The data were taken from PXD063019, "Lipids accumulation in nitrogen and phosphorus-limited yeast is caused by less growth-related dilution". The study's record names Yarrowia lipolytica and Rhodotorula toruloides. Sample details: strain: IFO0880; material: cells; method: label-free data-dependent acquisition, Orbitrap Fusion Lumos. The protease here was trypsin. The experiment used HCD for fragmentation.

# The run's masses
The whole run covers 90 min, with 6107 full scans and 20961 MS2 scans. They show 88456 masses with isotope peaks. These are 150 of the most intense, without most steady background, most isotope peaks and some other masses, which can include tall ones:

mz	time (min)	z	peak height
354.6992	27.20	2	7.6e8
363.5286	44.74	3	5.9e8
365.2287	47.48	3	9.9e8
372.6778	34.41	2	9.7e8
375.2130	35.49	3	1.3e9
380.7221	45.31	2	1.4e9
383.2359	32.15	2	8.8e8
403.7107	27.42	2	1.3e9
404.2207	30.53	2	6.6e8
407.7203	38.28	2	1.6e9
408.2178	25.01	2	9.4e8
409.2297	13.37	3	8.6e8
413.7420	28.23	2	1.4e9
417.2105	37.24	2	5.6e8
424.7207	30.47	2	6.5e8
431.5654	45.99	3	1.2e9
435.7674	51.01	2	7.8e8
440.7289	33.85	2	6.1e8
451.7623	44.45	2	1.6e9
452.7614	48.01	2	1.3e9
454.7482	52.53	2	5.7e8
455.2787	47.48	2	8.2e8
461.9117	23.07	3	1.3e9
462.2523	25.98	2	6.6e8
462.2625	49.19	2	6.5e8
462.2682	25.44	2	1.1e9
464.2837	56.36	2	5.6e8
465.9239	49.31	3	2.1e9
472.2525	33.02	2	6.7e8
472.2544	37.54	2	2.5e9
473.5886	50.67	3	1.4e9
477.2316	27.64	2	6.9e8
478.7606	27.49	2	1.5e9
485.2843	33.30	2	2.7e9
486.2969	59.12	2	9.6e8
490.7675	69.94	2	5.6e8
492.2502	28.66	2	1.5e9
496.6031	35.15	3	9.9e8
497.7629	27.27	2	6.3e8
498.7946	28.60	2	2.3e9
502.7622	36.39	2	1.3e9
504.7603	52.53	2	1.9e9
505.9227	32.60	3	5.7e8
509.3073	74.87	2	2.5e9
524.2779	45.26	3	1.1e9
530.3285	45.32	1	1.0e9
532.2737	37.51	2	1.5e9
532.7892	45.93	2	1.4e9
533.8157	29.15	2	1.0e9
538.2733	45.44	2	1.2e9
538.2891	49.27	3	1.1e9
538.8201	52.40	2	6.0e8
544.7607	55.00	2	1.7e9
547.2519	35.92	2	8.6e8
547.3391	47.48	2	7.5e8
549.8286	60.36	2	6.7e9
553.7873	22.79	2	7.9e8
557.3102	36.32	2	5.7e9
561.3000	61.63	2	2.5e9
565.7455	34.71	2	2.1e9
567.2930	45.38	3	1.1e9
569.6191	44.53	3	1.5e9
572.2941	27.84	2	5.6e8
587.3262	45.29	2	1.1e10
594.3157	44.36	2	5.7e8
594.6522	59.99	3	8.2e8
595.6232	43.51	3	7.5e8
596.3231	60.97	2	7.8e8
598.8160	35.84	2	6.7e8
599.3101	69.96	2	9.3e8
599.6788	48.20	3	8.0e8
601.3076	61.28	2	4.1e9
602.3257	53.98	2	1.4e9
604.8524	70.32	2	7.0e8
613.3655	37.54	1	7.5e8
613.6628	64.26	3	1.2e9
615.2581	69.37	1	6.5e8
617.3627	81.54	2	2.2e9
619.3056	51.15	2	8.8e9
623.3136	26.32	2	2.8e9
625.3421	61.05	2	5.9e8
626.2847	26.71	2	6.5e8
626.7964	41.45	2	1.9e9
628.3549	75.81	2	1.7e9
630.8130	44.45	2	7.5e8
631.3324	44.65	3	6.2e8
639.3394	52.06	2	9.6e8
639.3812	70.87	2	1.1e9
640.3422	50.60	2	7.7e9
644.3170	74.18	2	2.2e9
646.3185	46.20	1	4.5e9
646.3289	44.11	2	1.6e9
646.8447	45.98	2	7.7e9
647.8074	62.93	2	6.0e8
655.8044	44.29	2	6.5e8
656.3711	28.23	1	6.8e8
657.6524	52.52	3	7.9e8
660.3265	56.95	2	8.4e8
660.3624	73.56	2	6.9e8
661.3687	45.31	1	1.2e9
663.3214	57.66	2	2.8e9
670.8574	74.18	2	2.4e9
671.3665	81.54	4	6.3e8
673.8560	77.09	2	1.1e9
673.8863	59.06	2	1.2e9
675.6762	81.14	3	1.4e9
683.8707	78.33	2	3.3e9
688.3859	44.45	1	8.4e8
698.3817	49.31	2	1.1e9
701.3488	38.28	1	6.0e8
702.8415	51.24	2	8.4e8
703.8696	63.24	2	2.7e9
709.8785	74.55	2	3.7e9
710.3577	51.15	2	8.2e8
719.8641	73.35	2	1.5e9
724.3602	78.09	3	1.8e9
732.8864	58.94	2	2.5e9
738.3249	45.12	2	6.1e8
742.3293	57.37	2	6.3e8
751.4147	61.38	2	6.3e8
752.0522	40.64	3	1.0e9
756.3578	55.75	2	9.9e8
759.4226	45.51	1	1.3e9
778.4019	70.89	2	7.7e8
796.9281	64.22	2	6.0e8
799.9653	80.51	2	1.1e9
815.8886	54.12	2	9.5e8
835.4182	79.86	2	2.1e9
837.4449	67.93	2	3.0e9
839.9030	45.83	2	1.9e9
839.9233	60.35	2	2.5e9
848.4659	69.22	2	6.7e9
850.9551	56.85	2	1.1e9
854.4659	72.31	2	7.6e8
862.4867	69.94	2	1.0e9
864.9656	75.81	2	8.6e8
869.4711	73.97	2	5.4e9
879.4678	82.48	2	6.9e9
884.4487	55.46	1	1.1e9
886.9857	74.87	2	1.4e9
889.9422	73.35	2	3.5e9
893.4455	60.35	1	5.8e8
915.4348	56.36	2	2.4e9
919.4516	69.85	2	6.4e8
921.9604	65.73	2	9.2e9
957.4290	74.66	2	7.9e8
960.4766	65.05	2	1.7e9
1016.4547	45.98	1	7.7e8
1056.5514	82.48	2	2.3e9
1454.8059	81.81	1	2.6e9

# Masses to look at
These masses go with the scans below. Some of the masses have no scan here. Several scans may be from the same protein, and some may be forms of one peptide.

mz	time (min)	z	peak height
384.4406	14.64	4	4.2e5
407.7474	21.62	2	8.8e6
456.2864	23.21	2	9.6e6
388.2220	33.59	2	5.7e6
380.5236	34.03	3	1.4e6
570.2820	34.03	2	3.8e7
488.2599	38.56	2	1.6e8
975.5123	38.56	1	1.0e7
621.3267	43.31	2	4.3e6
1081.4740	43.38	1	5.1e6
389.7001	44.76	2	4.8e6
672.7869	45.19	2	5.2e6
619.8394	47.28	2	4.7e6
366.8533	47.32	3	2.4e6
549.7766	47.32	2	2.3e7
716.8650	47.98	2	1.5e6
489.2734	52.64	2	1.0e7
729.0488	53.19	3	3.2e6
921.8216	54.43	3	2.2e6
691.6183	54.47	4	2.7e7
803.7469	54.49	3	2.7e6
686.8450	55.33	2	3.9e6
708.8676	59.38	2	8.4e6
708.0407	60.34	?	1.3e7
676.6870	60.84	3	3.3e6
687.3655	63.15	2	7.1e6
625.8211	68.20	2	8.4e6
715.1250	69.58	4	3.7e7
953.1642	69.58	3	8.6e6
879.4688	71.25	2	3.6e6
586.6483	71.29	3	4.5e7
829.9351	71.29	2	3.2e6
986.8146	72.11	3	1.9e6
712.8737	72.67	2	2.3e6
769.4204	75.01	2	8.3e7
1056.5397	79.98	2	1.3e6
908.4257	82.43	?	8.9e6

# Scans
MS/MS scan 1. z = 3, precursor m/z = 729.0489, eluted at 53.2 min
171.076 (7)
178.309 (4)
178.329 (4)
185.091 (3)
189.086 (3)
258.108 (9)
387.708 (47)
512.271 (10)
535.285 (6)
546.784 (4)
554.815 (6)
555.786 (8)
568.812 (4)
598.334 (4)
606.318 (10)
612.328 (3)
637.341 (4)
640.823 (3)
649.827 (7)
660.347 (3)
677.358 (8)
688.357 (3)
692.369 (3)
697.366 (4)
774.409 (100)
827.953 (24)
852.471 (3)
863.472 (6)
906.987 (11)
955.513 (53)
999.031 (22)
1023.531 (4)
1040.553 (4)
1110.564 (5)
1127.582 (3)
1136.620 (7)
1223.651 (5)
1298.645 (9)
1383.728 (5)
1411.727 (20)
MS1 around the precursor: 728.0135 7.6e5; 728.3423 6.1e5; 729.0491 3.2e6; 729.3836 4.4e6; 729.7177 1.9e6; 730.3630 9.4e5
Candidate peptides: {"STSPSAPRPFVNGLPAATTASR": "99%"}
Protein: BY PROTMAP: gi|472580434|gb|EMS18234.1| Homeodomain-like containing protein [Rhodosporidium toruloides NP11] gi|647395147|emb|CDR36351.1| RHTO0S02e00826g1_1 [Rhodosporidium toruloides] (FGENESH: predicted gene_1.425, A0A0K3C4K6)
Fragment matches:
171.076  b(2)-H2O
185.091  int(SP)
189.086  b(2)
258.108  b(3)-H2O
387.708  y(8)(2+)
535.285  y(5)
555.786  b(11)-NH3(2+)
606.318  y(6)
637.341  y(19)(3+)
640.823  b(13)-H2O(2+)
649.827  b(13)(2+)
677.358  y(7)
692.369  y(14)-H2O(2+)
697.366  b(14)-H2O(2+)
774.409  y(8)
827.953  y(16)(2+)
863.472  y(17)(2+)
906.987  y(18)(2+)
955.513  y(19)(2+)
999.031  y(20)(2+)
1040.553  y(11)-H2O
1110.564  b(11)-NH3
1127.582  b(11)
1298.645  b(13)
1383.728  y(14)-H2O
1411.727  b(14)

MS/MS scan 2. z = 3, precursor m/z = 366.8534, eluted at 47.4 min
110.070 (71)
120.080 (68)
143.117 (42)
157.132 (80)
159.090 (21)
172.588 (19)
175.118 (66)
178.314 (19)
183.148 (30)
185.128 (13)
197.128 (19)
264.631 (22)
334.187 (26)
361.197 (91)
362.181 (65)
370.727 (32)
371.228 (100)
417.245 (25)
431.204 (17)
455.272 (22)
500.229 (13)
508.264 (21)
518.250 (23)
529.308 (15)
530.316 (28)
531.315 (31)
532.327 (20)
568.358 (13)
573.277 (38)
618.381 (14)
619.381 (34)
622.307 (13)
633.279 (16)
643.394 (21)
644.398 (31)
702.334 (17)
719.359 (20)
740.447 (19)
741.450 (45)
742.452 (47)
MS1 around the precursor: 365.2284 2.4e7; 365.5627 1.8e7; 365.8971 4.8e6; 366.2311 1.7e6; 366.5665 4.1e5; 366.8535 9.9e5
Candidate peptides: {"ELHPNFWR": "99%"}
Protein: FGENESH: predicted gene_3.250 protein (FGENESH: predicted gene_3.250, A0A0K3CAN3)
Fragment matches:
110.070  Imm-H
120.080  Imm-F
159.090  Imm-W
172.588  y(2)-NH3(2+)
175.118  y(1)
361.197  y(2)
362.181  b(3)-H2O
508.264  y(3)
573.277  b(5)-H2O
622.307  y(4)
702.334  y(5)-NH3
719.359  y(5)

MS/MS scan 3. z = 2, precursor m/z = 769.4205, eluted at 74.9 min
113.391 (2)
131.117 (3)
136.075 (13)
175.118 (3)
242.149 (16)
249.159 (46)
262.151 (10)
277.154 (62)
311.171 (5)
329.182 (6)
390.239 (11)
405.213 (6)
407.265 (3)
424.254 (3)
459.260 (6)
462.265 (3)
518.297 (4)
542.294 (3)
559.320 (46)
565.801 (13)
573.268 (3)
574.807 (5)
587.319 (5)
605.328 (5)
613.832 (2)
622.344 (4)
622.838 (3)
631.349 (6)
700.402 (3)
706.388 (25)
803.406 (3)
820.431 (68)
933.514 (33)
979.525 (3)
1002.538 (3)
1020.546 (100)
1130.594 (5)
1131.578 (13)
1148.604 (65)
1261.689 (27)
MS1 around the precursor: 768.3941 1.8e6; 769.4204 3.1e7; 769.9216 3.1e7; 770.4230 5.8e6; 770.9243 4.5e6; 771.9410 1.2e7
Candidate peptides: {"LYIQSINFPTVSR": "99%"}
Protein: 5-aminolevulinate synthase (FGENESH: predicted gene_1.272, A0A0K3CB84)
Fragment matches:
136.075  Imm-Y
175.118  y(1)
242.149  int(IQ)
249.159  a(2)
262.151  y(2)
277.154  b(2)
311.171  int(IQS-H2O)
329.182  int(IQS)
390.239  b(3)
405.213  int(YIQ)
462.265  y(4)
518.297  b(4)
542.294  y(5)-NH3
559.320  y(5)
565.801  y(10)-H2O(2+)
574.807  y(10)(2+)
587.319  b(5)-H2O
605.328  b(5)
622.344  y(11)-H2O(2+)
622.838  y(11)-NH3(2+)
631.349  y(11)(2+)
700.402  b(6)-H2O
706.388  y(6)
803.406  y(7)-NH3
820.431  y(7)
933.514  y(8)
979.525  b(8)
1002.538  y(9)-H2O
1020.546  y(9)
1130.594  y(10)-H2O
1131.578  y(10)-NH3
1148.604  y(10)
1261.689  y(11)

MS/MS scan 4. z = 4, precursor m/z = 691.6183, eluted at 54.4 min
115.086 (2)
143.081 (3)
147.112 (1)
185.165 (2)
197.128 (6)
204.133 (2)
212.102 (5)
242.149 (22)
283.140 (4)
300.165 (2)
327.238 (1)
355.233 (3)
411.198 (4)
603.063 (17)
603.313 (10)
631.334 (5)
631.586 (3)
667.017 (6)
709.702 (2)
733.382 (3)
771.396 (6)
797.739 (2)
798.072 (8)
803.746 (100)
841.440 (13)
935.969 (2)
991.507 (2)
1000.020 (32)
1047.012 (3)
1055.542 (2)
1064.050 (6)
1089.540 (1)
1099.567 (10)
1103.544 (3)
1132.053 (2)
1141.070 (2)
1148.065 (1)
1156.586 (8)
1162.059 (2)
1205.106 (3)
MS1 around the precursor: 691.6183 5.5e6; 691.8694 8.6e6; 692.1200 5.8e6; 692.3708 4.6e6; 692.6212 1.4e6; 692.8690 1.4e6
Candidate peptides: {"AAVLPNAQPYTRPPPYDRPNVELGK": "90%"}
Protein: histone deacetylase (FGENESH: predicted gene_8.468, A0A0K3CJC1)
Fragment matches:
115.086  a(2)
143.081  b(2)
147.112  y(1)
204.133  y(2)
212.102  int(PN)
242.149  b(3)
283.140  int(PNA)
327.238  a(4)
355.233  b(4)
411.198  int(PNAQ)
631.334  y(22)(4+)
631.586  y(22)(4+)+i
667.017  y(17)(3+)
709.702  y(18)(3+)
733.382  y(19)(3+)
771.396  y(20)(3+)
803.746  y(21)(3+)
841.440  y(22)(3+)
991.507  y(17)-NH3(2+)
1000.020  y(17)(2+)
1055.542  y(18)-NH3(2+)
1064.050  y(18)(2+)
1099.567  y(19)(2+)
1156.586  y(20)(2+)
1205.106  y(21)(2+)

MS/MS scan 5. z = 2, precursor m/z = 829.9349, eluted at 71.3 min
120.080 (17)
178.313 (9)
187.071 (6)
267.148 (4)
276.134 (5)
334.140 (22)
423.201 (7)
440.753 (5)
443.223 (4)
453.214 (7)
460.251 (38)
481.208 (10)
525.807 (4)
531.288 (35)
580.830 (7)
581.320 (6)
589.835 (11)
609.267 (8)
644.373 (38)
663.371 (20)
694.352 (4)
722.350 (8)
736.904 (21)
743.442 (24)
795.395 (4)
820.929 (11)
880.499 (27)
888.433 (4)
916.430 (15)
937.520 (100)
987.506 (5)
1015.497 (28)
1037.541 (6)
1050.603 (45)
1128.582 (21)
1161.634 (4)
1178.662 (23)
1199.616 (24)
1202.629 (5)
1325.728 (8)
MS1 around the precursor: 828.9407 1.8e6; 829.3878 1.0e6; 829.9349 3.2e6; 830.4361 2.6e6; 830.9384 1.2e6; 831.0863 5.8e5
Candidate peptides: {"GEFFQIGHVIAPSTR": "99%"}
Protein: Fcf2 pre-rRNA processing-domain containing protein (AAT19DRAFT_11214, A0A2S9ZXI1)
Fragment matches:
120.080  Imm-F
187.071  b(2)
276.134  int(FQ)
334.140  b(3)
423.201  int(FFQ)
440.753  y(8)(2+)
443.223  y(4)-NH3
453.214  a(4)
460.251  y(4)
481.208  b(4)
525.807  y(10)(2+)
531.288  y(5)
580.830  y(11)-H2O(2+)
581.320  y(11)-NH3(2+)
589.835  y(11)(2+)
609.267  b(5)
644.373  y(6)
663.371  y(12)(2+)
694.352  a(6)
722.350  b(6)
736.904  y(13)(2+)
743.442  y(7)
820.929  precursor-H2O(2+)
880.499  y(8)
888.433  a(8)
916.430  b(8)
937.520  y(9)
987.506  a(9)
1015.497  b(9)
1050.603  y(10)
1128.582  b(10)
1161.634  y(11)-NH3
1178.662  y(11)
1199.616  b(11)
1325.728  y(12)

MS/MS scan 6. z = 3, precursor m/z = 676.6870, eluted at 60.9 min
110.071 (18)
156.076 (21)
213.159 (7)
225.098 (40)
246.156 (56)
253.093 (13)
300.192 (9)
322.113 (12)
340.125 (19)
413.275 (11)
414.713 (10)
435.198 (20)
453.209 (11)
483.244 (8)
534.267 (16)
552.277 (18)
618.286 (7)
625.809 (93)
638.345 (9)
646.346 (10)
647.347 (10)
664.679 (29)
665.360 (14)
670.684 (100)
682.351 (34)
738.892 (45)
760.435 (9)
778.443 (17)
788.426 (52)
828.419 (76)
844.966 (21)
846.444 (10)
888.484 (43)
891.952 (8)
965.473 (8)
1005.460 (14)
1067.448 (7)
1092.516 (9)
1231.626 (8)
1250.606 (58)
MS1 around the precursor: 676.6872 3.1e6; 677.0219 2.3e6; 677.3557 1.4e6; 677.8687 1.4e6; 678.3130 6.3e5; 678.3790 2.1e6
Candidate peptides: {"N(deam)HSLVLLPSTHPLQEDAR": "99%"}
Protein: histone deacetylase (FGENESH: predicted gene_8.468, A0A0K3CJC1)
Fragment matches:
110.071  Imm-H
213.159  int(LV)
225.098  a(2)
246.156  y(2)
253.093  b(2)
300.192  int(SLV)
322.113  b(3)-H2O
340.125  b(3)
413.275  int(SLVL)
414.713  y(7)(2+)
435.198  b(4)-H2O
453.209  b(4)
483.244  y(8)(2+)
534.267  b(5)-H2O
552.277  b(5)
618.286  y(5)
625.809  y(11)(2+)
638.345  y(17)(3+)
647.347  b(6)-H2O
665.360  b(6)
670.684  precursor-H2O(3+)
682.351  y(12)(2+)
738.892  y(13)(2+)
760.435  b(7)-H2O
778.443  b(7)
788.426  y(14)(2+)
828.419  y(7)
844.966  y(15)(2+)
888.484  y(16)(2+)
891.952  b(16)(2+)
965.473  y(8)
1250.606  y(11)

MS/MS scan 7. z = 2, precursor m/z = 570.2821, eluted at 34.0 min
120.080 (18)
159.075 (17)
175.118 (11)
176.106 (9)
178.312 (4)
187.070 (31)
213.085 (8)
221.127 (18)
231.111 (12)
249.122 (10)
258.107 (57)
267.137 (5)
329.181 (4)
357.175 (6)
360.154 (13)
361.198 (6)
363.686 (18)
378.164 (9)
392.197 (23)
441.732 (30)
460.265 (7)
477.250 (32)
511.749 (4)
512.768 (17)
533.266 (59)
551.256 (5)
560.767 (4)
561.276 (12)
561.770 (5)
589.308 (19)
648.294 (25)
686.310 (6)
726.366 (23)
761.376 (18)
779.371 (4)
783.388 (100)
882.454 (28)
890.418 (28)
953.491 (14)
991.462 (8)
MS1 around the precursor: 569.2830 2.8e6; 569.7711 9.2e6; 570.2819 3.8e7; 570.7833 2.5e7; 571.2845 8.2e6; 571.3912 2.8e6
Candidate peptides: {"DAAVGHEVWR": "99%"}
Protein: RHTO0S24e01596g1_1 (RHTO0S_24e01596g, A0A061BGW2)
Fragment matches:
159.075  a(2)
175.118  y(1)
187.070  b(2)
258.107  b(3)
329.181  a(4)
357.175  b(4)
361.198  y(2)
363.686  y(5)(2+)
392.197  y(6)(2+)
441.732  y(7)(2+)
460.265  y(3)
477.250  y(8)(2+)
512.768  y(9)(2+)
551.256  b(6)
561.276  precursor-H2O(2+)
561.770  precursor-NH3(2+)
589.308  y(4)
726.366  y(5)
779.371  b(8)
783.388  y(6)
882.454  y(7)
953.491  y(8)

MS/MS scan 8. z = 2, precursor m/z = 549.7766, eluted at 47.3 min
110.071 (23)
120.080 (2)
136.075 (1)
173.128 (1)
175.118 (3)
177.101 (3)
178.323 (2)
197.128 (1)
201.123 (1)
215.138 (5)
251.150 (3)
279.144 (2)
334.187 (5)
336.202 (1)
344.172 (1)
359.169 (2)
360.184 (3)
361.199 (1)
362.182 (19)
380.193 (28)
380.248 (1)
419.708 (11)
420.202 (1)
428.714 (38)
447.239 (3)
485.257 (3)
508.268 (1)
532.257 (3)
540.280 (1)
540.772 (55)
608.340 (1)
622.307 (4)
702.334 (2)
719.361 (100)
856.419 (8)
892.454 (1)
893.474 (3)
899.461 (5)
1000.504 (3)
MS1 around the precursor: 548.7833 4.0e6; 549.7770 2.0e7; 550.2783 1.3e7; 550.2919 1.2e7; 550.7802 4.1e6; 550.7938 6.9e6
The same neutral mass as scan 2, at another charge and at about the same time. Recurring here: that scan's y(1), y(2), y(3), y(4) and y(5).
Candidate peptides: {"ELHPNFWR": "99%"}
Protein: FGENESH: predicted gene_3.250 protein (FGENESH: predicted gene_3.250, A0A0K3CAN3)
Fragment matches:
110.071  Imm-H
120.080  Imm-F
175.118  y(1)
215.138  a(2)
251.150  int(LH)
344.172  y(2)-NH3
359.169  int(PNF)
360.184  y(5)(2+)
361.199  y(2)
362.182  b(3)-H2O
380.193  b(3)
420.202  y(6)-NH3(2+)
428.714  y(6)(2+)
485.257  y(7)(2+)
508.268  y(3)
540.772  precursor-H2O(2+)
622.307  y(4)
702.334  y(5)-NH3
719.361  y(5)
856.419  y(6)

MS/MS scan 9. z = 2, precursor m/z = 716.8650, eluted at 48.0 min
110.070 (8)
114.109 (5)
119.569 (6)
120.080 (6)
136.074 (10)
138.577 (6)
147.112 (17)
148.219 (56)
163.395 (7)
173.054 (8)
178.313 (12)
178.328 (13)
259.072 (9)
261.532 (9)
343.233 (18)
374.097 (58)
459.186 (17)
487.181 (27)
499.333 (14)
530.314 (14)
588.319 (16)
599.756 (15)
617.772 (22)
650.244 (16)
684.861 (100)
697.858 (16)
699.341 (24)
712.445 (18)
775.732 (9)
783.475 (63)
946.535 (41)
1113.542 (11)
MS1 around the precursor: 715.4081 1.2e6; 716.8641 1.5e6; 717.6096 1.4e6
Candidate peptides: {"(pyro)-EM(ox)DLYANVRPVK": "75%"}
Protein: BY PROTMAP: gi|472586130|gb|EMS23658.1| homoisocitrate dehydrogenase [Rhodosporidium toruloides NP11] gi|647397786|emb|CDR41047.1| RHTO0S05e11166g1_1 [Rhodosporidium toruloides] (FGENESH: predicted gene_12.323, A0A0K3CNQ1), if the peptide is right
Fragment matches:
136.074  Imm-Y
147.112  y(1)
259.072  b(2)
343.233  y(3)
374.097  b(3)
459.186  a(4)
487.181  b(4)
499.333  y(4)
530.314  y(9)(2+)
650.244  b(5)
684.861  precursor-CH4SO(2+)
712.445  y(6)
783.475  y(7)
946.535  y(8)

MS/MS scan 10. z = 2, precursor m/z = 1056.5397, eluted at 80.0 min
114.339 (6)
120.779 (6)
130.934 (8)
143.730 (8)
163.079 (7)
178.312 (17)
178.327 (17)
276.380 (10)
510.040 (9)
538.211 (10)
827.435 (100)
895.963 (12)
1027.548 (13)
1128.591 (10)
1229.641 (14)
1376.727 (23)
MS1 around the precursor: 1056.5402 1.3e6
Candidate peptides: {"SYAPGFIFTTSIPPSTAAGAR": "90%"}
Protein: 5-aminolevulinate synthase (FGENESH: predicted gene_1.272, A0A0K3CB84)
Fragment matches:
827.435  y(9)
895.963  y(18)(2+)
1027.548  y(11)
1128.591  y(12)
1229.641  y(13)
1376.727  y(14)

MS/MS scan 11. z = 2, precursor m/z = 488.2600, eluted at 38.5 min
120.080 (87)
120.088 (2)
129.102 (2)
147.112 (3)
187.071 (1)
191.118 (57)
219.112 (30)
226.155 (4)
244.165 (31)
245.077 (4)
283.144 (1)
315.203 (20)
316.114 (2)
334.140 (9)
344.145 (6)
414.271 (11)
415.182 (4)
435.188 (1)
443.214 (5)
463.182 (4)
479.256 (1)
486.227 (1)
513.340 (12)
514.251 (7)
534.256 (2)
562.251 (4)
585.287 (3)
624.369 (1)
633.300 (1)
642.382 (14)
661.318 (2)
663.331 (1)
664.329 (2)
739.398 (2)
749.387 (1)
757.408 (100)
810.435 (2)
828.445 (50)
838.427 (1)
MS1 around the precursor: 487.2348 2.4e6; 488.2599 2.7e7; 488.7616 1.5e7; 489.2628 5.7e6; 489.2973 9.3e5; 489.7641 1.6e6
Candidate peptides: {"FADEVVAPK": "99%"}
Protein: Short/branched chain specific acyl-CoA dehydrogenase, mitochondrial (RHTO0S_08e00650g, A0A061B1K7)
Fragment matches:
120.080  Imm-F
129.102  y(1)-H2O
147.112  y(1)
187.071  int(AD)
191.118  a(2)
219.112  b(2)
226.155  y(2)-H2O
244.165  y(2)
245.077  int(DE)
315.203  y(3)
316.114  int(ADE)
334.140  b(3)
344.145  int(DEV)
414.271  y(4)
415.182  int(ADEV)
435.188  a(4)
443.214  int(DEVV)
463.182  b(4)
479.256  precursor-H2O(2+)
513.340  y(5)
534.256  a(5)
562.251  b(5)
624.369  y(6)-H2O
642.382  y(6)
661.318  b(6)
739.398  y(7)-H2O
757.408  y(7)
810.435  y(8)-H2O
828.445  y(8)

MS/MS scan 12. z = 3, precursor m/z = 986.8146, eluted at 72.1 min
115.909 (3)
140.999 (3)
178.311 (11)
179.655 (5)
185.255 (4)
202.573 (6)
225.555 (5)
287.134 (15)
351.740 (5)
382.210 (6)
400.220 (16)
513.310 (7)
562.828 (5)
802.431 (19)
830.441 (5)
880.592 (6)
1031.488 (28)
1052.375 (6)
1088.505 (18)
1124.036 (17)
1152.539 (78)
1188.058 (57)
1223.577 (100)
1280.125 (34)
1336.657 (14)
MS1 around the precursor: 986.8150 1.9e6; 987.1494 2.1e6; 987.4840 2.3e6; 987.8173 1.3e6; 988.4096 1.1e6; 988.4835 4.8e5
Candidate peptides: {"SAQLLAAGANPSSFFGGGGGGQGPPSGWNRR": "90%"}
Protein: R3H domain-containing protein (AAT19DRAFT_13681, A0A2T0ACB9)
Fragment matches:
287.134  b(3)
382.210  b(4)-H2O
400.220  b(4)
513.310  b(5)
1031.488  y(21)(2+)
1088.505  y(22)(2+)
1124.036  y(23)(2+)
1152.539  y(24)(2+)
1188.058  y(25)(2+)
1223.577  y(26)(2+)
1280.125  y(27)(2+)
1336.657  y(28)(2+)

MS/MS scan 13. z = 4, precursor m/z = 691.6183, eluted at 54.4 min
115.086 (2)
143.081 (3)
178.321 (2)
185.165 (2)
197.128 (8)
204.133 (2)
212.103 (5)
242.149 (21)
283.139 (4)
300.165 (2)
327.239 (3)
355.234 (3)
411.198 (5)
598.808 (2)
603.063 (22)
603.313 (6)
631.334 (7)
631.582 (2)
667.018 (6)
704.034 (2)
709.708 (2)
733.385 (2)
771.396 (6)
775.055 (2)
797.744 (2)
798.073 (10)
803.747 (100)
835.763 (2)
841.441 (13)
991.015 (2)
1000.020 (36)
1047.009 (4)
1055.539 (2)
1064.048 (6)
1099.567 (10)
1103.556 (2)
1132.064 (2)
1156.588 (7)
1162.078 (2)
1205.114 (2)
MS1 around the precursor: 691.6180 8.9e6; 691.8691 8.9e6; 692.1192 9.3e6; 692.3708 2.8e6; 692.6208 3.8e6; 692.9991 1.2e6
The same precursor as scan 4 and at about the same time. The peaks in common include that scan's y(19)(2+), y(19)(3+), y(20)(2+), y(20)(3+), y(21)(2+), y(21)(3+), y(22)(3+) and y(22)(4+).
Candidate peptides: {"AAVLPNAQPYTRPPPYDRPNVELGK": "90%"}
Protein: histone deacetylase (FGENESH: predicted gene_8.468, A0A0K3CJC1)
Fragment matches:
115.086  a(2)
143.081  b(2)
204.133  y(2)
212.103  int(PN)
242.149  b(3)
283.139  int(PNA)
327.239  a(4)
355.234  b(4)
411.198  int(PNAQ)
631.334  y(22)(4+)
631.582  y(22)(4+)+i
667.018  y(17)(3+)
709.708  y(18)(3+)
733.385  y(19)(3+)
771.396  y(20)(3+)
803.747  y(21)(3+)
841.441  y(22)(3+)
991.015  y(17)-H2O(2+)
1000.020  y(17)(2+)
1055.539  y(18)-NH3(2+)
1064.048  y(18)(2+)
1099.567  y(19)(2+)
1156.588  y(20)(2+)
1205.114  y(21)(2+)

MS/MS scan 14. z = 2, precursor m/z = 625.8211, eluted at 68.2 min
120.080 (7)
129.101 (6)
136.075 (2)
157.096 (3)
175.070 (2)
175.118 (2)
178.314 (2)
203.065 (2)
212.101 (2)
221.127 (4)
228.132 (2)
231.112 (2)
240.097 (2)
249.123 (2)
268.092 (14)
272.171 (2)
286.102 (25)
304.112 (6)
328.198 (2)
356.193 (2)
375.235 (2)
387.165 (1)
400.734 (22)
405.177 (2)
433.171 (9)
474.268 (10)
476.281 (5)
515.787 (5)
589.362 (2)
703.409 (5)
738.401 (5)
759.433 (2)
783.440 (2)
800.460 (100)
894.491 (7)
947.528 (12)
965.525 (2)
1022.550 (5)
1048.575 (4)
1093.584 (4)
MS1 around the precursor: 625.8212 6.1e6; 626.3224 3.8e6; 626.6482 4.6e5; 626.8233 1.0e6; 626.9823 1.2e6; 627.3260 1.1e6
Candidate peptides: {"DSTFPNLTSLR": "99%"}
Protein: BY PROTMAP: gi|472583373|gb|EMS21016.1| tubulin-specific chaperone E [Rhodosporidium toruloides NP11] gi|647401726|emb|CDR48081.1| RHTO0S16e00848g1_1 [Rhodosporidium toruloides] (FGENESH: predicted gene_2.292, A0A0K3C9D7)
Fragment matches:
120.080  Imm-F
175.070  a(2)
175.118  y(1)
203.065  b(2)
212.101  int(PN)
221.127  int(TF-CO)
228.132  int(NL)
231.112  int(TF-H2O)
249.123  int(TF)
286.102  b(3)-H2O
304.112  b(3)
375.235  y(3)
400.734  y(7)(2+)
433.171  b(4)-H2O
474.268  y(8)(2+)
476.281  y(4)
515.787  y(9)-H2O(2+)
589.362  y(5)
703.409  y(6)
783.440  y(7)-NH3
800.460  y(7)
947.528  y(8)
1048.575  y(9)

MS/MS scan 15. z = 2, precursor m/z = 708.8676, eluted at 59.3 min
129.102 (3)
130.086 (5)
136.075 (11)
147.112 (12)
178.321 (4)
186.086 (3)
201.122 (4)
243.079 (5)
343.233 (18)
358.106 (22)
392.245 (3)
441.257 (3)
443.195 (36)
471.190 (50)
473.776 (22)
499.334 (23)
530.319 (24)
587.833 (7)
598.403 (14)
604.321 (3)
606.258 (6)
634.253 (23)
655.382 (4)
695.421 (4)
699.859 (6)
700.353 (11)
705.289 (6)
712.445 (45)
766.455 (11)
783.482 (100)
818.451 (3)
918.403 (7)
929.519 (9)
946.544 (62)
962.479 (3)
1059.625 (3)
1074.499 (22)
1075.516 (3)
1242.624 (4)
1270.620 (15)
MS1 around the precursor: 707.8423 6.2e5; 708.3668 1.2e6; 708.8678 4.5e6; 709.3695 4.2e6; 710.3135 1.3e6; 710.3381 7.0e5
Candidate peptides: {"(pyro)-EMDLYANVRPVK": "75%"}
Protein: BY PROTMAP: gi|472586130|gb|EMS23658.1| homoisocitrate dehydrogenase [Rhodosporidium toruloides NP11] gi|647397786|emb|CDR41047.1| RHTO0S05e11166g1_1 [Rhodosporidium toruloides] (FGENESH: predicted gene_12.323, A0A0K3CNQ1), if the peptide is right
Fragment matches:
129.102  y(1)-H2O
130.086  y(1)-NH3
136.075  Imm-Y
147.112  y(1)
186.086  int(AN)
243.079  b(2)
343.233  y(3)
358.106  b(3)
392.245  y(7)(2+)
441.257  int(ANVR)
443.195  a(4)
471.190  b(4)
473.776  y(8)(2+)
499.334  y(4)
530.319  y(9)(2+)
587.833  y(10)(2+)
598.403  y(5)
606.258  a(5)
634.253  b(5)
695.421  y(6)-NH3
699.859  precursor-H2O(2+)
700.353  precursor-NH3(2+)
705.289  b(6)
712.445  y(6)
766.455  y(7)-NH3
783.482  y(7)
918.403  b(8)
929.519  y(8)-NH3
946.544  y(8)
1059.625  y(9)
1074.499  b(9)
1242.624  a(11)
1270.620  b(11)

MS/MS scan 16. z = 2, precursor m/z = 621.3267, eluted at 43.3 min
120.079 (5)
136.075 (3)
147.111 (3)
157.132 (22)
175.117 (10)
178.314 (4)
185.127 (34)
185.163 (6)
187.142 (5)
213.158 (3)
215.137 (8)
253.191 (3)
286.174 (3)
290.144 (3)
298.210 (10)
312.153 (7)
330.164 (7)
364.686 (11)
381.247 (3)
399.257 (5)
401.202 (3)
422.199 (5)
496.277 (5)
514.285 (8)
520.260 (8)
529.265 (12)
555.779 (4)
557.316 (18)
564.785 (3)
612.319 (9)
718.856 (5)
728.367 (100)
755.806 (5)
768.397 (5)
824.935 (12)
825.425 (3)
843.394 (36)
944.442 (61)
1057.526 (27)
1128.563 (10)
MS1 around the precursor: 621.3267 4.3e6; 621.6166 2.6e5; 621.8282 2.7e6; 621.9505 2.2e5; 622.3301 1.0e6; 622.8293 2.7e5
Candidate peptides: {"LALTDPNQVDR": "99%"}
Protein: Fcf2 pre-rRNA processing-domain containing protein (AAT19DRAFT_11214, A0A2S9ZXI1)
Fragment matches:
157.132  a(2)
175.117  y(1)
185.127  b(2)
187.142  int(LT-CO)
215.137  int(LT)
286.174  int(ALT)
290.144  y(2)
298.210  b(3)
312.153  int(LTD-H2O)
330.164  int(LTD)
364.686  y(6)(2+)
381.247  b(4)-H2O
399.257  b(4)
401.202  int(ALTD)
422.199  y(7)(2+)
496.277  b(5)-H2O
514.285  b(5)
520.260  y(9)-H2O(2+)
529.265  y(9)(2+)
555.779  y(10)-H2O(2+)
564.785  y(10)(2+)
612.319  precursor-H2O(2+)
728.367  y(6)
843.394  y(7)
944.442  y(8)
1057.526  y(9)
1128.563  y(10)

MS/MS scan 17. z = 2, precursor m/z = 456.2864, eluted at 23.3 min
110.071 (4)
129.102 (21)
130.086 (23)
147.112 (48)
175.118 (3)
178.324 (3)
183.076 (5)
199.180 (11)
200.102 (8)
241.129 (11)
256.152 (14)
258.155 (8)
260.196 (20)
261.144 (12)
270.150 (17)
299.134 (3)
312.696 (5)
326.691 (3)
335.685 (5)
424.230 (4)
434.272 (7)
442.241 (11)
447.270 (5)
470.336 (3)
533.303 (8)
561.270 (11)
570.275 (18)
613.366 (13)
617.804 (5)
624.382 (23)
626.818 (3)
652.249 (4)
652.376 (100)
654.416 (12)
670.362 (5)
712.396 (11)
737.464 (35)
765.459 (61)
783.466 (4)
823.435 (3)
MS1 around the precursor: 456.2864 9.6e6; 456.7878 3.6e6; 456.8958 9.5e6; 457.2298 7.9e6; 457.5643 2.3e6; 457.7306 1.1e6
Candidate peptides: {"TRPSPLIK": "98%"}
Protein: BY PROTMAP: gi|472584899|gb|EMS22474.1| transcription regulator [Rhodosporidium toruloides NP11] gi|647400966|emb|CDR46857.1| RHTO0S13e02608g1_1 [Rhodosporidium toruloides] (FGENESH: predicted gene_16.165, A0A0K3CQM7)
Fragment matches:
129.102  y(1)-H2O
130.086  y(1)-NH3
147.112  y(1)
241.129  b(2)-NH3
258.155  b(2)
260.196  y(2)
261.144  b(5)-H2O(2+)
270.150  b(5)(2+)
326.691  b(6)(2+)
424.230  b(4)-H2O
442.241  b(4)
470.336  y(4)
624.382  a(6)
652.376  b(6)
654.416  y(6)
737.464  a(7)
765.459  b(7)

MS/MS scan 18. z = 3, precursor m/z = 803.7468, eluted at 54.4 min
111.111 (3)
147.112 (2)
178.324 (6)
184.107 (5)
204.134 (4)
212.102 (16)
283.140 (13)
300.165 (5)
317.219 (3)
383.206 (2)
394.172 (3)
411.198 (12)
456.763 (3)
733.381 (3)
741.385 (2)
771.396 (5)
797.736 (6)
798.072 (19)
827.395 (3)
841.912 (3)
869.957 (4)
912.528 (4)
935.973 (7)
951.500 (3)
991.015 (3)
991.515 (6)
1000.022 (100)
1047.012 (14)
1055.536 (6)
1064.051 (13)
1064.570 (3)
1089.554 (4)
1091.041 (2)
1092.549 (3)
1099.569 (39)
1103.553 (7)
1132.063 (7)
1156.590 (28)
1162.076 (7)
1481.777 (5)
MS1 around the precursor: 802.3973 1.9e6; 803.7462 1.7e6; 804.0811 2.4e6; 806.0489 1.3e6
Against scan 4, this peptide measures about 354.23 Da lighter. The two peak together, so the shorter may have broken off the longer in the ion source. Recurring here: that scan's y(1), y(2), y(17)(2+), y(18)(2+), y(19)(2+), y(19)(3+), y(20)(2+) and y(20)(3+).
Candidate peptides: {"PNAQPYTRPPPYDRPNVELGK": "99%"}
Protein: histone deacetylase (FGENESH: predicted gene_8.468, A0A0K3CJC1)
Fragment matches:
147.112  y(1)
184.107  a(2)
204.134  y(2)
212.102  b(2)
283.140  b(3)
317.219  y(3)
383.206  a(4)
394.172  b(4)-NH3
411.198  b(4)
456.763  y(8)(2+)
733.381  y(19)(3+)
741.385  y(13)(2+)
771.396  y(20)(3+)
797.736  precursor-H2O(3+)
798.072  precursor-NH3(3+)
869.957  y(15)(2+)
912.528  y(8)
951.500  y(16)(2+)
991.015  y(17)-H2O(2+)
991.515  y(17)-NH3(2+)
1000.022  y(17)(2+)
1047.012  b(18)(2+)
1055.536  y(18)-NH3(2+)
1064.051  y(18)(2+)
1099.569  y(19)(2+)
1103.553  b(19)(2+)
1132.063  b(20)(2+)
1156.590  y(20)(2+)
1481.777  y(13)

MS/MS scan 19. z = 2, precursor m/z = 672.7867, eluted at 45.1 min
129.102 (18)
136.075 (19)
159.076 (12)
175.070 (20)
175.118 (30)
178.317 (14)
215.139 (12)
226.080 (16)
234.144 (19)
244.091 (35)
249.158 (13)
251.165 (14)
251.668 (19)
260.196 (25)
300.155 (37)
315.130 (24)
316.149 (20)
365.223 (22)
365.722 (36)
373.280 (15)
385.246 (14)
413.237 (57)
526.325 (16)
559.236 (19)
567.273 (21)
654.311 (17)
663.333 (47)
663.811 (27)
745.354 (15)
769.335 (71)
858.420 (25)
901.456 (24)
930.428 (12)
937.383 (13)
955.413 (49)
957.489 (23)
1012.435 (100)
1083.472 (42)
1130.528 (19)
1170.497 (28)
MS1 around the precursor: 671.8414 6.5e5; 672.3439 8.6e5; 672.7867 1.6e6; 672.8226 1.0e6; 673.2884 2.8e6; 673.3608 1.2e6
Candidate peptides: {"SSSAGWSDFADSK": "99%"}
Protein: BY PROTMAP: gi|472583758|gb|EMS21382.1| MFS monocarboxylate transporter [Rhodosporidium toruloides NP11] gi|647402176|emb|CDR48456.1| RHTO0S18e00452g1_1 [Rhodosporidium toruloides] (FGENESH: predicted gene_4.113, A0A0K3CH15)
Fragment matches:
129.102  y(1)-H2O
175.070  b(2)
234.144  y(2)
244.091  b(3)-H2O
315.130  b(4)-H2O
567.273  y(5)
769.335  y(7)
955.413  y(8)
1012.435  y(9)
1083.472  y(10)
1170.497  y(11)

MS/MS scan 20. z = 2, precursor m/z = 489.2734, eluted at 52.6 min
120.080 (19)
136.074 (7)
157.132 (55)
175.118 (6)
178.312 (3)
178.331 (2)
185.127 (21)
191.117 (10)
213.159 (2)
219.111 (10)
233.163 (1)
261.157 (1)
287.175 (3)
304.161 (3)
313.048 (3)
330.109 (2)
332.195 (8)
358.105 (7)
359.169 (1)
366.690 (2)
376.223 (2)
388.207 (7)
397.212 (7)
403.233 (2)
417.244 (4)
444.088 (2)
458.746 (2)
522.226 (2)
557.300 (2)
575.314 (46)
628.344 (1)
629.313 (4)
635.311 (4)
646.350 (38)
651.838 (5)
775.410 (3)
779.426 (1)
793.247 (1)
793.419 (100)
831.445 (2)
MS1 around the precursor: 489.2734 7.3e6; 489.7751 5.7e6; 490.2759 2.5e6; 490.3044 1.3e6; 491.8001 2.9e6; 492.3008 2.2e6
Candidate peptides: {"AIFASALER": "99%"}
Protein: RHTO0S24e01596g1_1 (RHTO0S_24e01596g, A0A061BGW2)
Fragment matches:
120.080  Imm-F
157.132  a(2)
175.118  y(1)
185.127  b(2)
191.117  int(FA-CO)
219.111  int(FA)
233.163  int(IF-CO)
261.157  int(IF)
304.161  y(2)
332.195  b(3)
388.207  y(7)-H2O(2+)
397.212  y(7)(2+)
403.233  b(4)
417.244  y(3)
557.300  y(5)-H2O
575.314  y(5)
628.344  y(6)-H2O
646.350  y(6)
775.410  y(7)-H2O
793.419  y(7)

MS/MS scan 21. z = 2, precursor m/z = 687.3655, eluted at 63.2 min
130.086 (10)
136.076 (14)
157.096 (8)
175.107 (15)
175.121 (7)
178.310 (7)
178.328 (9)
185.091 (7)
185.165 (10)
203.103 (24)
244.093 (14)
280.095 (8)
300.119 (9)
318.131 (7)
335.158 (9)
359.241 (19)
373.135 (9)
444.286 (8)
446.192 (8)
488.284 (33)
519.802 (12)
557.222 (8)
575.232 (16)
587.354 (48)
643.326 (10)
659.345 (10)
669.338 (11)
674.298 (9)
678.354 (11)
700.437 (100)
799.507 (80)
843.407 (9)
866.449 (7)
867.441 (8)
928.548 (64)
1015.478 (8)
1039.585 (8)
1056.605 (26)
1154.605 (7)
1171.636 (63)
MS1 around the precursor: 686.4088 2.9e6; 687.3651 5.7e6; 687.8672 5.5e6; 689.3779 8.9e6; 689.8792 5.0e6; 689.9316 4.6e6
Candidate peptides: {"TTDQEVLVEALR": "99%"}
Protein: RHTO0S01e03906g1_1 (RHTO0S_01e03906g, A0A061AJZ6)
Fragment matches:
175.107  a(2)
175.121  y(1)
185.091  b(2)-H2O
203.103  b(2)
244.093  int(DQ)
300.119  b(3)-H2O
318.131  b(3)
359.241  y(3)
373.135  int(DQE)
446.192  b(4)
488.284  y(4)
519.802  y(9)-H2O(2+)
557.222  b(5)-H2O
575.232  b(5)
587.354  y(5)
674.298  b(6)
700.437  y(6)
799.507  y(7)
928.548  y(8)
1039.585  y(9)-NH3
1056.605  y(9)
1154.605  y(10)-NH3
1171.636  y(10)

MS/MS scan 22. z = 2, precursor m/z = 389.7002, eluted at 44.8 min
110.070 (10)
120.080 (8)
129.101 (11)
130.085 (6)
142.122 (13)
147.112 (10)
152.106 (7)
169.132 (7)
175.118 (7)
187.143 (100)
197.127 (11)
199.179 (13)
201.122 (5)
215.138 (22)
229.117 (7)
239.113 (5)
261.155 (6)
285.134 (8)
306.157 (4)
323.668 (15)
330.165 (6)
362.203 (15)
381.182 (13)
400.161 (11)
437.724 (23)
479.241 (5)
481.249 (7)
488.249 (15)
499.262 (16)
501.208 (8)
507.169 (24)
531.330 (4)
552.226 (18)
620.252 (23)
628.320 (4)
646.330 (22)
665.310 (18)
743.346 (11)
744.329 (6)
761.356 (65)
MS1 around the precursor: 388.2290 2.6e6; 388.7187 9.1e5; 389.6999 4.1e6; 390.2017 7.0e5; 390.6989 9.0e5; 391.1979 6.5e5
Candidate peptides: unknown

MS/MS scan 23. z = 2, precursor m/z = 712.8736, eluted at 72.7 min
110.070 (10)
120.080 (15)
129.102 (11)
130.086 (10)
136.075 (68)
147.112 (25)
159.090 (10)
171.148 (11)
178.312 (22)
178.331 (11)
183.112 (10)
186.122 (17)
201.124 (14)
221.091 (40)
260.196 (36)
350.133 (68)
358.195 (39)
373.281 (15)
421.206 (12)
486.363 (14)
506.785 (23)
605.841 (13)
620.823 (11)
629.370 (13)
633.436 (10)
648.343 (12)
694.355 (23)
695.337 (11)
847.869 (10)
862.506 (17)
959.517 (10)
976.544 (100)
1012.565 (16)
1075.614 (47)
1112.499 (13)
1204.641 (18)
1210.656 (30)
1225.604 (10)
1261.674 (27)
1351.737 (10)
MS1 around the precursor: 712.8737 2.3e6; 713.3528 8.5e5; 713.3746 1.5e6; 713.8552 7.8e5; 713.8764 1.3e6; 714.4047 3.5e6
Candidate peptides: {"YGEVNNDFLILK": "99%"}
Protein: Large ribosomal subunit protein uL3 (B0I71DRAFT_129709, A0A1H6PZ39, Yarrowia lipolytica)
Fragment matches:
120.080  Imm-F
129.102  y(1)-H2O
130.086  y(1)-NH3
136.075  Imm-Y
147.112  y(1)
221.091  b(2)
260.196  y(2)
350.133  b(3)
373.281  y(3)
486.363  y(4)
633.436  y(5)
862.506  y(7)
959.517  y(8)-NH3
976.544  y(8)
1075.614  y(9)
1204.641  y(10)
1261.674  y(11)

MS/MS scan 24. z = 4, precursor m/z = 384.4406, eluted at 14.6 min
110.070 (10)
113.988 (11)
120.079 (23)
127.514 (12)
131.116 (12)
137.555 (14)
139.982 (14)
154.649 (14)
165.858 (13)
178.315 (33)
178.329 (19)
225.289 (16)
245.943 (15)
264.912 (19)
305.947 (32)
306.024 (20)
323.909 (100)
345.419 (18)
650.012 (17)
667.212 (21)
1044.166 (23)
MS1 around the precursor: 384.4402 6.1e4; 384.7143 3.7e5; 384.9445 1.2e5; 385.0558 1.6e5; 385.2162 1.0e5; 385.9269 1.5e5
Candidate peptides: unidentified

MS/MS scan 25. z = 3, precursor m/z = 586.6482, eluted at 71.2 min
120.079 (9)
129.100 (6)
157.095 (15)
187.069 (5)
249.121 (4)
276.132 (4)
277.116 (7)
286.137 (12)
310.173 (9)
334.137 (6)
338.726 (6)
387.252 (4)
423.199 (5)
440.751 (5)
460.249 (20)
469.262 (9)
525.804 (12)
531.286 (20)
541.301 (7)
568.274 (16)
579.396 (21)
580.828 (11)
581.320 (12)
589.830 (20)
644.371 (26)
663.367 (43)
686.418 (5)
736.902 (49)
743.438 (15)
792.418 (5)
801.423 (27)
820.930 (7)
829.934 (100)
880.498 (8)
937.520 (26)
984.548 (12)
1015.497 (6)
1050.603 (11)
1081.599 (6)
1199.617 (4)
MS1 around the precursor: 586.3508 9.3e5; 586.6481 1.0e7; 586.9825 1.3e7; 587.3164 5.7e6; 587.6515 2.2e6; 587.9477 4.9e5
Relative to scan 5, this peptide measures about 99.07 Da heavier. The two peak together, so the shorter may have broken off the longer in the ion source. Recurring here: scan 5's y(8), y(8)(2+), y(9), y(10), y(10)(2+), y(11)(2+), y(12)(2+) and y(13)(2+). Moved by the same mass: scan 5's b(2) to 286.137 (b(3) here), b(8) to 1015.497 (b(9) here).
Candidate peptides: {"VGEFFQIGHVIAPSTR": "99%"}
Protein: Fcf2 pre-rRNA processing-domain containing protein (AAT19DRAFT_11214, A0A2S9ZXI1)
Fragment matches:
120.079  Imm-F
129.100  a(2)
157.095  b(2)
187.069  int(GE)
249.121  int(EF-CO)
276.132  int(FQ)
277.116  int(EF)
286.137  b(3)
334.137  int(GEF)
423.199  int(FFQ)
440.751  y(8)(2+)
460.249  y(4)
469.262  y(9)(2+)
525.804  y(10)(2+)
531.286  y(5)
580.828  y(11)-H2O(2+)
581.320  y(11)-NH3(2+)
589.830  y(11)(2+)
644.371  y(6)
663.367  y(12)(2+)
736.902  y(13)(2+)
743.438  y(7)
792.418  b(15)(2+)
801.423  y(14)(2+)
820.930  y(15)-H2O(2+)
829.934  y(15)(2+)
880.498  y(8)
937.520  y(9)
1015.497  b(9)
1050.603  y(10)
Probably co-isolated: LRVPLPPPNSPLSTLR (3+, m/z 586.35): b(5) 579.396, y(6) 686.418, y(9) 984.548, y(10) 1081.599

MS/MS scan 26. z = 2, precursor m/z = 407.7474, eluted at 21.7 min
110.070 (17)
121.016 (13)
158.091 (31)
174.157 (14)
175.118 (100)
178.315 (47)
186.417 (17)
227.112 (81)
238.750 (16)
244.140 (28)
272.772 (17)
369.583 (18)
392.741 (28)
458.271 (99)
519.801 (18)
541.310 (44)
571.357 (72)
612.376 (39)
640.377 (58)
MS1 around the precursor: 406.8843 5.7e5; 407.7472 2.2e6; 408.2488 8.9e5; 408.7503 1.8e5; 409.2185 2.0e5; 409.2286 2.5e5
Candidate peptides: {"SRLPSVR": "70%"}
Protein: type II protein arginine methyltransferase (Rt10032_c06g2970, A0A511KEZ9), if the peptide is right
Fragment matches:
158.091  y(1)-NH3
175.118  y(1)
227.112  b(2)-NH3
244.140  b(2)
458.271  y(4)
541.310  b(5)
571.357  y(5)
640.377  b(6)

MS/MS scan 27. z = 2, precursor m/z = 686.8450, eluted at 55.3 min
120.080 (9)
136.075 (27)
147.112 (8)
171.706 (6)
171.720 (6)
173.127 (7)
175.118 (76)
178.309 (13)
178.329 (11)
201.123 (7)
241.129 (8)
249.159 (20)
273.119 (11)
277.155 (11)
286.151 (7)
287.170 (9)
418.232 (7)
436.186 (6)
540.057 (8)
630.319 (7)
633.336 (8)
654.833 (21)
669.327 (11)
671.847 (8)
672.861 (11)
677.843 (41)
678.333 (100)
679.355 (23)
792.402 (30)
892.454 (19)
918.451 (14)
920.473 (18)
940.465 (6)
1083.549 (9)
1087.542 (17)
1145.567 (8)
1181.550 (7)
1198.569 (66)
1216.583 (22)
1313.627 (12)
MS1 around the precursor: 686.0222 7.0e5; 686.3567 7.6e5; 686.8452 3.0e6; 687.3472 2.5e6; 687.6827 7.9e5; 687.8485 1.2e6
Candidate peptides: {"REFSISSLYDR": "99%"}
Protein: BY PROTMAP: gi|647400271|emb|CDR45588.1| RHTO0S11e02322g1_1 [Rhodosporidium toruloides] (FGENESH: predicted gene_3.85, A0A0K3CA99)
Fragment matches:
120.080  Imm-F
136.075  Imm-Y
173.127  int(SI-CO)
175.118  y(1)
201.123  int(SI)
249.159  int(LY-CO)
273.119  y(2)-NH3
277.155  int(LY)
286.151  b(2)
436.186  y(3)-NH3
633.336  b(5)
677.843  precursor-H2O(2+)
678.333  precursor-NH3(2+)
920.473  b(8)
940.465  y(8)
1083.549  b(9)
1087.542  y(9)
1181.550  b(10)-NH3
1198.569  b(10)
1216.583  y(10)

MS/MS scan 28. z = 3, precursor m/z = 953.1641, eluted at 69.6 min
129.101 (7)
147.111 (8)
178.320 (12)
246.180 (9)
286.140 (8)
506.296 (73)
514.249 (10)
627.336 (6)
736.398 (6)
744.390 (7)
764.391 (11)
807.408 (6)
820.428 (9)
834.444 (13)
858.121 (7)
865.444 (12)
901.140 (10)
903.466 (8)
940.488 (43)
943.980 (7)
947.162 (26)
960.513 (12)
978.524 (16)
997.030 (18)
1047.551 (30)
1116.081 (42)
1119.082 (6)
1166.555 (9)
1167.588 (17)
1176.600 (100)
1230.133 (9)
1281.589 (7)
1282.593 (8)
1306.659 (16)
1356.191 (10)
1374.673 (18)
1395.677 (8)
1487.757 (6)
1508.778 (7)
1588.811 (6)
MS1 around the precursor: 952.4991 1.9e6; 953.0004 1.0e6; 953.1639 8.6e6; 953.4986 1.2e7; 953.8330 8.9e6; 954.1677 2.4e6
Candidate peptides: {"GVELDIHTIPDNLGAPNRAPGVDPYVK": "90%"}
Protein: RHTO0S24e01596g1_1 (RHTO0S_24e01596g, A0A061BGW2)
Fragment matches:
129.101  a(2)
147.111  y(1)
246.180  y(2)
286.140  b(3)
506.296  y(4)
514.249  b(5)
627.336  b(6)
736.398  a(7)
764.391  b(7)
834.444  y(16)(2+)
858.121  y(24)(3+)
865.444  b(8)
901.140  y(25)(3+)
940.488  y(18)(2+)
947.162  precursor-H2O(3+)
960.513  b(9)-H2O
978.524  b(9)
997.030  y(19)(2+)
1047.551  y(20)(2+)
1116.081  y(21)(2+)
1119.082  b(22)(2+)
1167.588  b(23)-H2O(2+)
1176.600  b(23)(2+)
1230.133  y(23)(2+)
1306.659  b(25)(2+)
1356.191  b(26)(2+)

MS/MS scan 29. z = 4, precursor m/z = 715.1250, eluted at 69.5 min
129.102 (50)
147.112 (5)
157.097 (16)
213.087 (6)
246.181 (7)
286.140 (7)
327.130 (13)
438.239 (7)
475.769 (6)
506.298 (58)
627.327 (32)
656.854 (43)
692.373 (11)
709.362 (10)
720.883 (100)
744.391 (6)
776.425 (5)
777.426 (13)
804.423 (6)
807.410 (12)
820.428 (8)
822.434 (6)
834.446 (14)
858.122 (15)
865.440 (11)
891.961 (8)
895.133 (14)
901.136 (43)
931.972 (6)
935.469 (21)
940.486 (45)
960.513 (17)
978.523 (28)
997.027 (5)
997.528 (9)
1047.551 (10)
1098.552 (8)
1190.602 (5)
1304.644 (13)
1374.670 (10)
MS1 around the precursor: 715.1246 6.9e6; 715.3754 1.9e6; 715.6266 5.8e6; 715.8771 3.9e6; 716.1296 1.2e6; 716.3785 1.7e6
Same neutral mass as scan 28, at another charge and at about the same time. Recurring here: that scan's y(2), y(4), y(16)(2+), y(18)(2+), y(19)(2+), y(20)(2+), y(24)(3+) and y(25)(3+).
Candidate peptides: {"GVELDIHTIPDNLGAPNRAPGVDPYVK": "99%"}
Protein: RHTO0S24e01596g1_1 (RHTO0S_24e01596g, A0A061BGW2)
Fragment matches:
129.102  a(2)
147.112  y(1)
157.097  b(2)
213.087  int(PD)
246.181  y(2)
286.140  b(3)
327.130  int(PDN)
438.239  y(12)(3+)
506.298  y(4)
656.854  y(12)(2+)
692.373  y(13)(2+)
720.883  y(14)(2+)
744.391  y(21)(3+)
820.428  y(23)(3+)
834.446  y(16)(2+)
858.122  y(24)(3+)
865.440  b(8)
891.961  y(17)(2+)
901.136  y(25)(3+)
931.972  y(18)-NH3(2+)
940.486  y(18)(2+)
960.513  b(9)-H2O
978.523  b(9)
997.027  y(19)(2+)
997.528  y(19)(2+)+i
1047.551  y(20)(2+)
1190.602  b(11)
1304.644  b(12)

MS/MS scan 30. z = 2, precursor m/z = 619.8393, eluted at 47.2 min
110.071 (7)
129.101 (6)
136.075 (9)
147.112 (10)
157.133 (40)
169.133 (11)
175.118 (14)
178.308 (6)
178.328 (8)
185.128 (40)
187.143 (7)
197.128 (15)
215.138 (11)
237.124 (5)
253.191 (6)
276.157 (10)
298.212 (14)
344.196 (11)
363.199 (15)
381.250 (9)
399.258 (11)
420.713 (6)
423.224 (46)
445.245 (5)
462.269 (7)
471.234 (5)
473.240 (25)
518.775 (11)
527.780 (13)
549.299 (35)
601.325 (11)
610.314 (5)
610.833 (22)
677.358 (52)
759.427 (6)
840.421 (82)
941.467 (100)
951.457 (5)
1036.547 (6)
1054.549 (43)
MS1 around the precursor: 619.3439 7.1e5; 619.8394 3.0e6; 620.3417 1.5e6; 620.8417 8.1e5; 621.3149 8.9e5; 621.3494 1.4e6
Candidate peptides: {"ALLTYQSVSTR": "99%"}
Protein: RHTO0S24e01596g1_1 (RHTO0S_24e01596g, A0A061BGW2)
Fragment matches:
136.075  Imm-Y
157.133  a(2)
175.118  y(1)
185.128  b(2)
187.143  int(LT-CO)
197.128  int(LT-H2O)
215.138  int(LT)
298.212  b(3)
363.199  y(3)
381.250  b(4)-H2O
399.258  b(4)
420.713  y(7)(2+)
445.245  y(4)-NH3
462.269  y(4)
471.234  y(8)(2+)
518.775  y(9)-H2O(2+)
527.780  y(9)(2+)
549.299  y(5)
610.833  precursor-H2O(2+)
677.358  y(6)
840.421  y(7)
941.467  y(8)
1036.547  y(9)-H2O
1054.549  y(9)

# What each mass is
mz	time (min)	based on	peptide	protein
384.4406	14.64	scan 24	unknown	-
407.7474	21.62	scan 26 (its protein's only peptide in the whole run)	SRLPSVR (uncertain)	type II protein arginine methyltransferase (A0A511KEZ9), if the peptide is right (rests on one peptide)
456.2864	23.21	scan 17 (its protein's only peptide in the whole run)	TRPSPLIK	BY PROTMAP: gi|472584899|gb|EMS22474.1| transcription regulator [Rhodosporidium toruloides NP11] gi|647400966|emb|CDR46857.1| RHTO0S13e02608g1_1 [Rhodosporidium toruloides] (A0A0K3CQM7) (rests on one peptide)
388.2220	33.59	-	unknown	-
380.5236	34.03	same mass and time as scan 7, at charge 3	DAAVGHEVWR	RHTO0S24e01596g1_1 (A0A061BGW2)
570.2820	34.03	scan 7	DAAVGHEVWR	RHTO0S24e01596g1_1 (A0A061BGW2)
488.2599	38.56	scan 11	FADEVVAPK	Short/branched chain specific acyl-CoA dehydrogenase, mitochondrial (A0A061B1K7)
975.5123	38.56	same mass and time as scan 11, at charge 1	FADEVVAPK	Short/branched chain specific acyl-CoA dehydrogenase, mitochondrial (A0A061B1K7)
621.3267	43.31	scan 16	LALTDPNQVDR	Fcf2 pre-rRNA processing-domain containing protein (A0A2S9ZXI1)
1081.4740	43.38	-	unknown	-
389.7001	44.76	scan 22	unknown	-
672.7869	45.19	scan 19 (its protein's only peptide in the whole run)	SSSAGWSDFADSK	BY PROTMAP: gi|472583758|gb|EMS21382.1| MFS monocarboxylate transporter [Rhodosporidium toruloides NP11] gi|647402176|emb|CDR48456.1| RHTO0S18e00452g1_1 [Rhodosporidium toruloides] (A0A0K3CH15) (rests on one peptide)
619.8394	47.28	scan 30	ALLTYQSVSTR	RHTO0S24e01596g1_1 (A0A061BGW2)
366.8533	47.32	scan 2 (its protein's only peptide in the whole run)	ELHPNFWR	FGENESH: predicted gene_3.250 protein (A0A0K3CAN3) (rests on one peptide)
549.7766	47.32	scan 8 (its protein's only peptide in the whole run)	ELHPNFWR	FGENESH: predicted gene_3.250 protein (A0A0K3CAN3) (rests on one peptide)
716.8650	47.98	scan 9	(pyro)-EM(ox)DLYANVRPVK (uncertain)	BY PROTMAP: gi|472586130|gb|EMS23658.1| homoisocitrate dehydrogenase [Rhodosporidium toruloides NP11] gi|647397786|emb|CDR41047.1| RHTO0S05e11166g1_1 [Rhodosporidium toruloides] (A0A0K3CNQ1), if the peptide is right
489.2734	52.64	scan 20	AIFASALER	RHTO0S24e01596g1_1 (A0A061BGW2)
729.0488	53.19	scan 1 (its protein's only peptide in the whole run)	STSPSAPRPFVNGLPAATTASR	BY PROTMAP: gi|472580434|gb|EMS18234.1| Homeodomain-like containing protein [Rhodosporidium toruloides NP11] gi|647395147|emb|CDR36351.1| RHTO0S02e00826g1_1 [Rhodosporidium toruloides] (A0A0K3C4K6) (rests on one peptide)
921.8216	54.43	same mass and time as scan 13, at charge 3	AAVLPNAQPYTRPPPYDRPNVELGK	histone deacetylase (A0A0K3CJC1)
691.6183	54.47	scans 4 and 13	AAVLPNAQPYTRPPPYDRPNVELGK	histone deacetylase (A0A0K3CJC1)
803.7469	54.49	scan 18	PNAQPYTRPPPYDRPNVELGK	histone deacetylase (A0A0K3CJC1)
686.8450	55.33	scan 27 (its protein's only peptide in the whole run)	REFSISSLYDR	BY PROTMAP: gi|647400271|emb|CDR45588.1| RHTO0S11e02322g1_1 [Rhodosporidium toruloides] (A0A0K3CA99) (rests on one peptide)
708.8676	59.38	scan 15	(pyro)-EMDLYANVRPVK (uncertain)	BY PROTMAP: gi|472586130|gb|EMS23658.1| homoisocitrate dehydrogenase [Rhodosporidium toruloides NP11] gi|647397786|emb|CDR41047.1| RHTO0S05e11166g1_1 [Rhodosporidium toruloides] (A0A0K3CNQ1), if the peptide is right
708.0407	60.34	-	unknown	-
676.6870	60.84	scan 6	N(deam)HSLVLLPSTHPLQEDAR	histone deacetylase (A0A0K3CJC1)
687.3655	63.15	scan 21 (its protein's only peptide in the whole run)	TTDQEVLVEALR	RHTO0S01e03906g1_1 (A0A061AJZ6) (rests on one peptide)
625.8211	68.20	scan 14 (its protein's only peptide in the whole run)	DSTFPNLTSLR	BY PROTMAP: gi|472583373|gb|EMS21016.1| tubulin-specific chaperone E [Rhodosporidium toruloides NP11] gi|647401726|emb|CDR48081.1| RHTO0S16e00848g1_1 [Rhodosporidium toruloides] (A0A0K3C9D7) (rests on one peptide)
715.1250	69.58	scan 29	GVELDIHTIPDNLGAPNRAPGVDPYVK	RHTO0S24e01596g1_1 (A0A061BGW2)
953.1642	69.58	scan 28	GVELDIHTIPDNLGAPNRAPGVDPYVK	RHTO0S24e01596g1_1 (A0A061BGW2)
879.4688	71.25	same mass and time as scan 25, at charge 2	VGEFFQIGHVIAPSTR	Fcf2 pre-rRNA processing-domain containing protein (A0A2S9ZXI1)
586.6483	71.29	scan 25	VGEFFQIGHVIAPSTR	Fcf2 pre-rRNA processing-domain containing protein (A0A2S9ZXI1)
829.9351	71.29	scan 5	GEFFQIGHVIAPSTR	Fcf2 pre-rRNA processing-domain containing protein (A0A2S9ZXI1)
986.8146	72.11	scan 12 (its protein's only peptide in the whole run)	SAQLLAAGANPSSFFGGGGGGQGPPSGWNRR	R3H domain-containing protein (A0A2T0ACB9) (rests on one peptide)
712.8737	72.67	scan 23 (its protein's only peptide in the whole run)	YGEVNNDFLILK	Large ribosomal subunit protein uL3 (A0A1H6PZ39) (rests on one peptide)
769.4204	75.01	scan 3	LYIQSINFPTVSR	5-aminolevulinate synthase (A0A0K3CB84)
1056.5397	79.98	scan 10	SYAPGFIFTTSIPPSTAAGAR	5-aminolevulinate synthase (A0A0K3CB84)
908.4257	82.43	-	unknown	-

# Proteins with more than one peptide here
- Scans 3 and 10: 2 peptides of 5-aminolevulinate synthase (FGENESH: predicted gene_1.272, A0A0K3CB84). These scans cover residues 445-465 and 530-542 of its 646 residues.
- Scans 4, 6, 13 and 18: 3 peptides of histone deacetylase (FGENESH: predicted gene_8.468, A0A0K3CJC1). These scans cover residues 99-123 and 766-783 of its 881 residues.
- Scans 5, 16 and 25: 3 peptides of Fcf2 pre-rRNA processing-domain containing protein (AAT19DRAFT_11214, A0A2S9ZXI1). These scans cover residues 11-21 and 314-329 of its 400 residues.
- Scans 7, 20, 28, 29 and 30: 4 peptides of RHTO0S24e01596g1_1 (RHTO0S_24e01596g, A0A061BGW2). These scans cover residues 773-799, 1573-1581, 1589-1598 and 1868-1878 of its 2101 residues.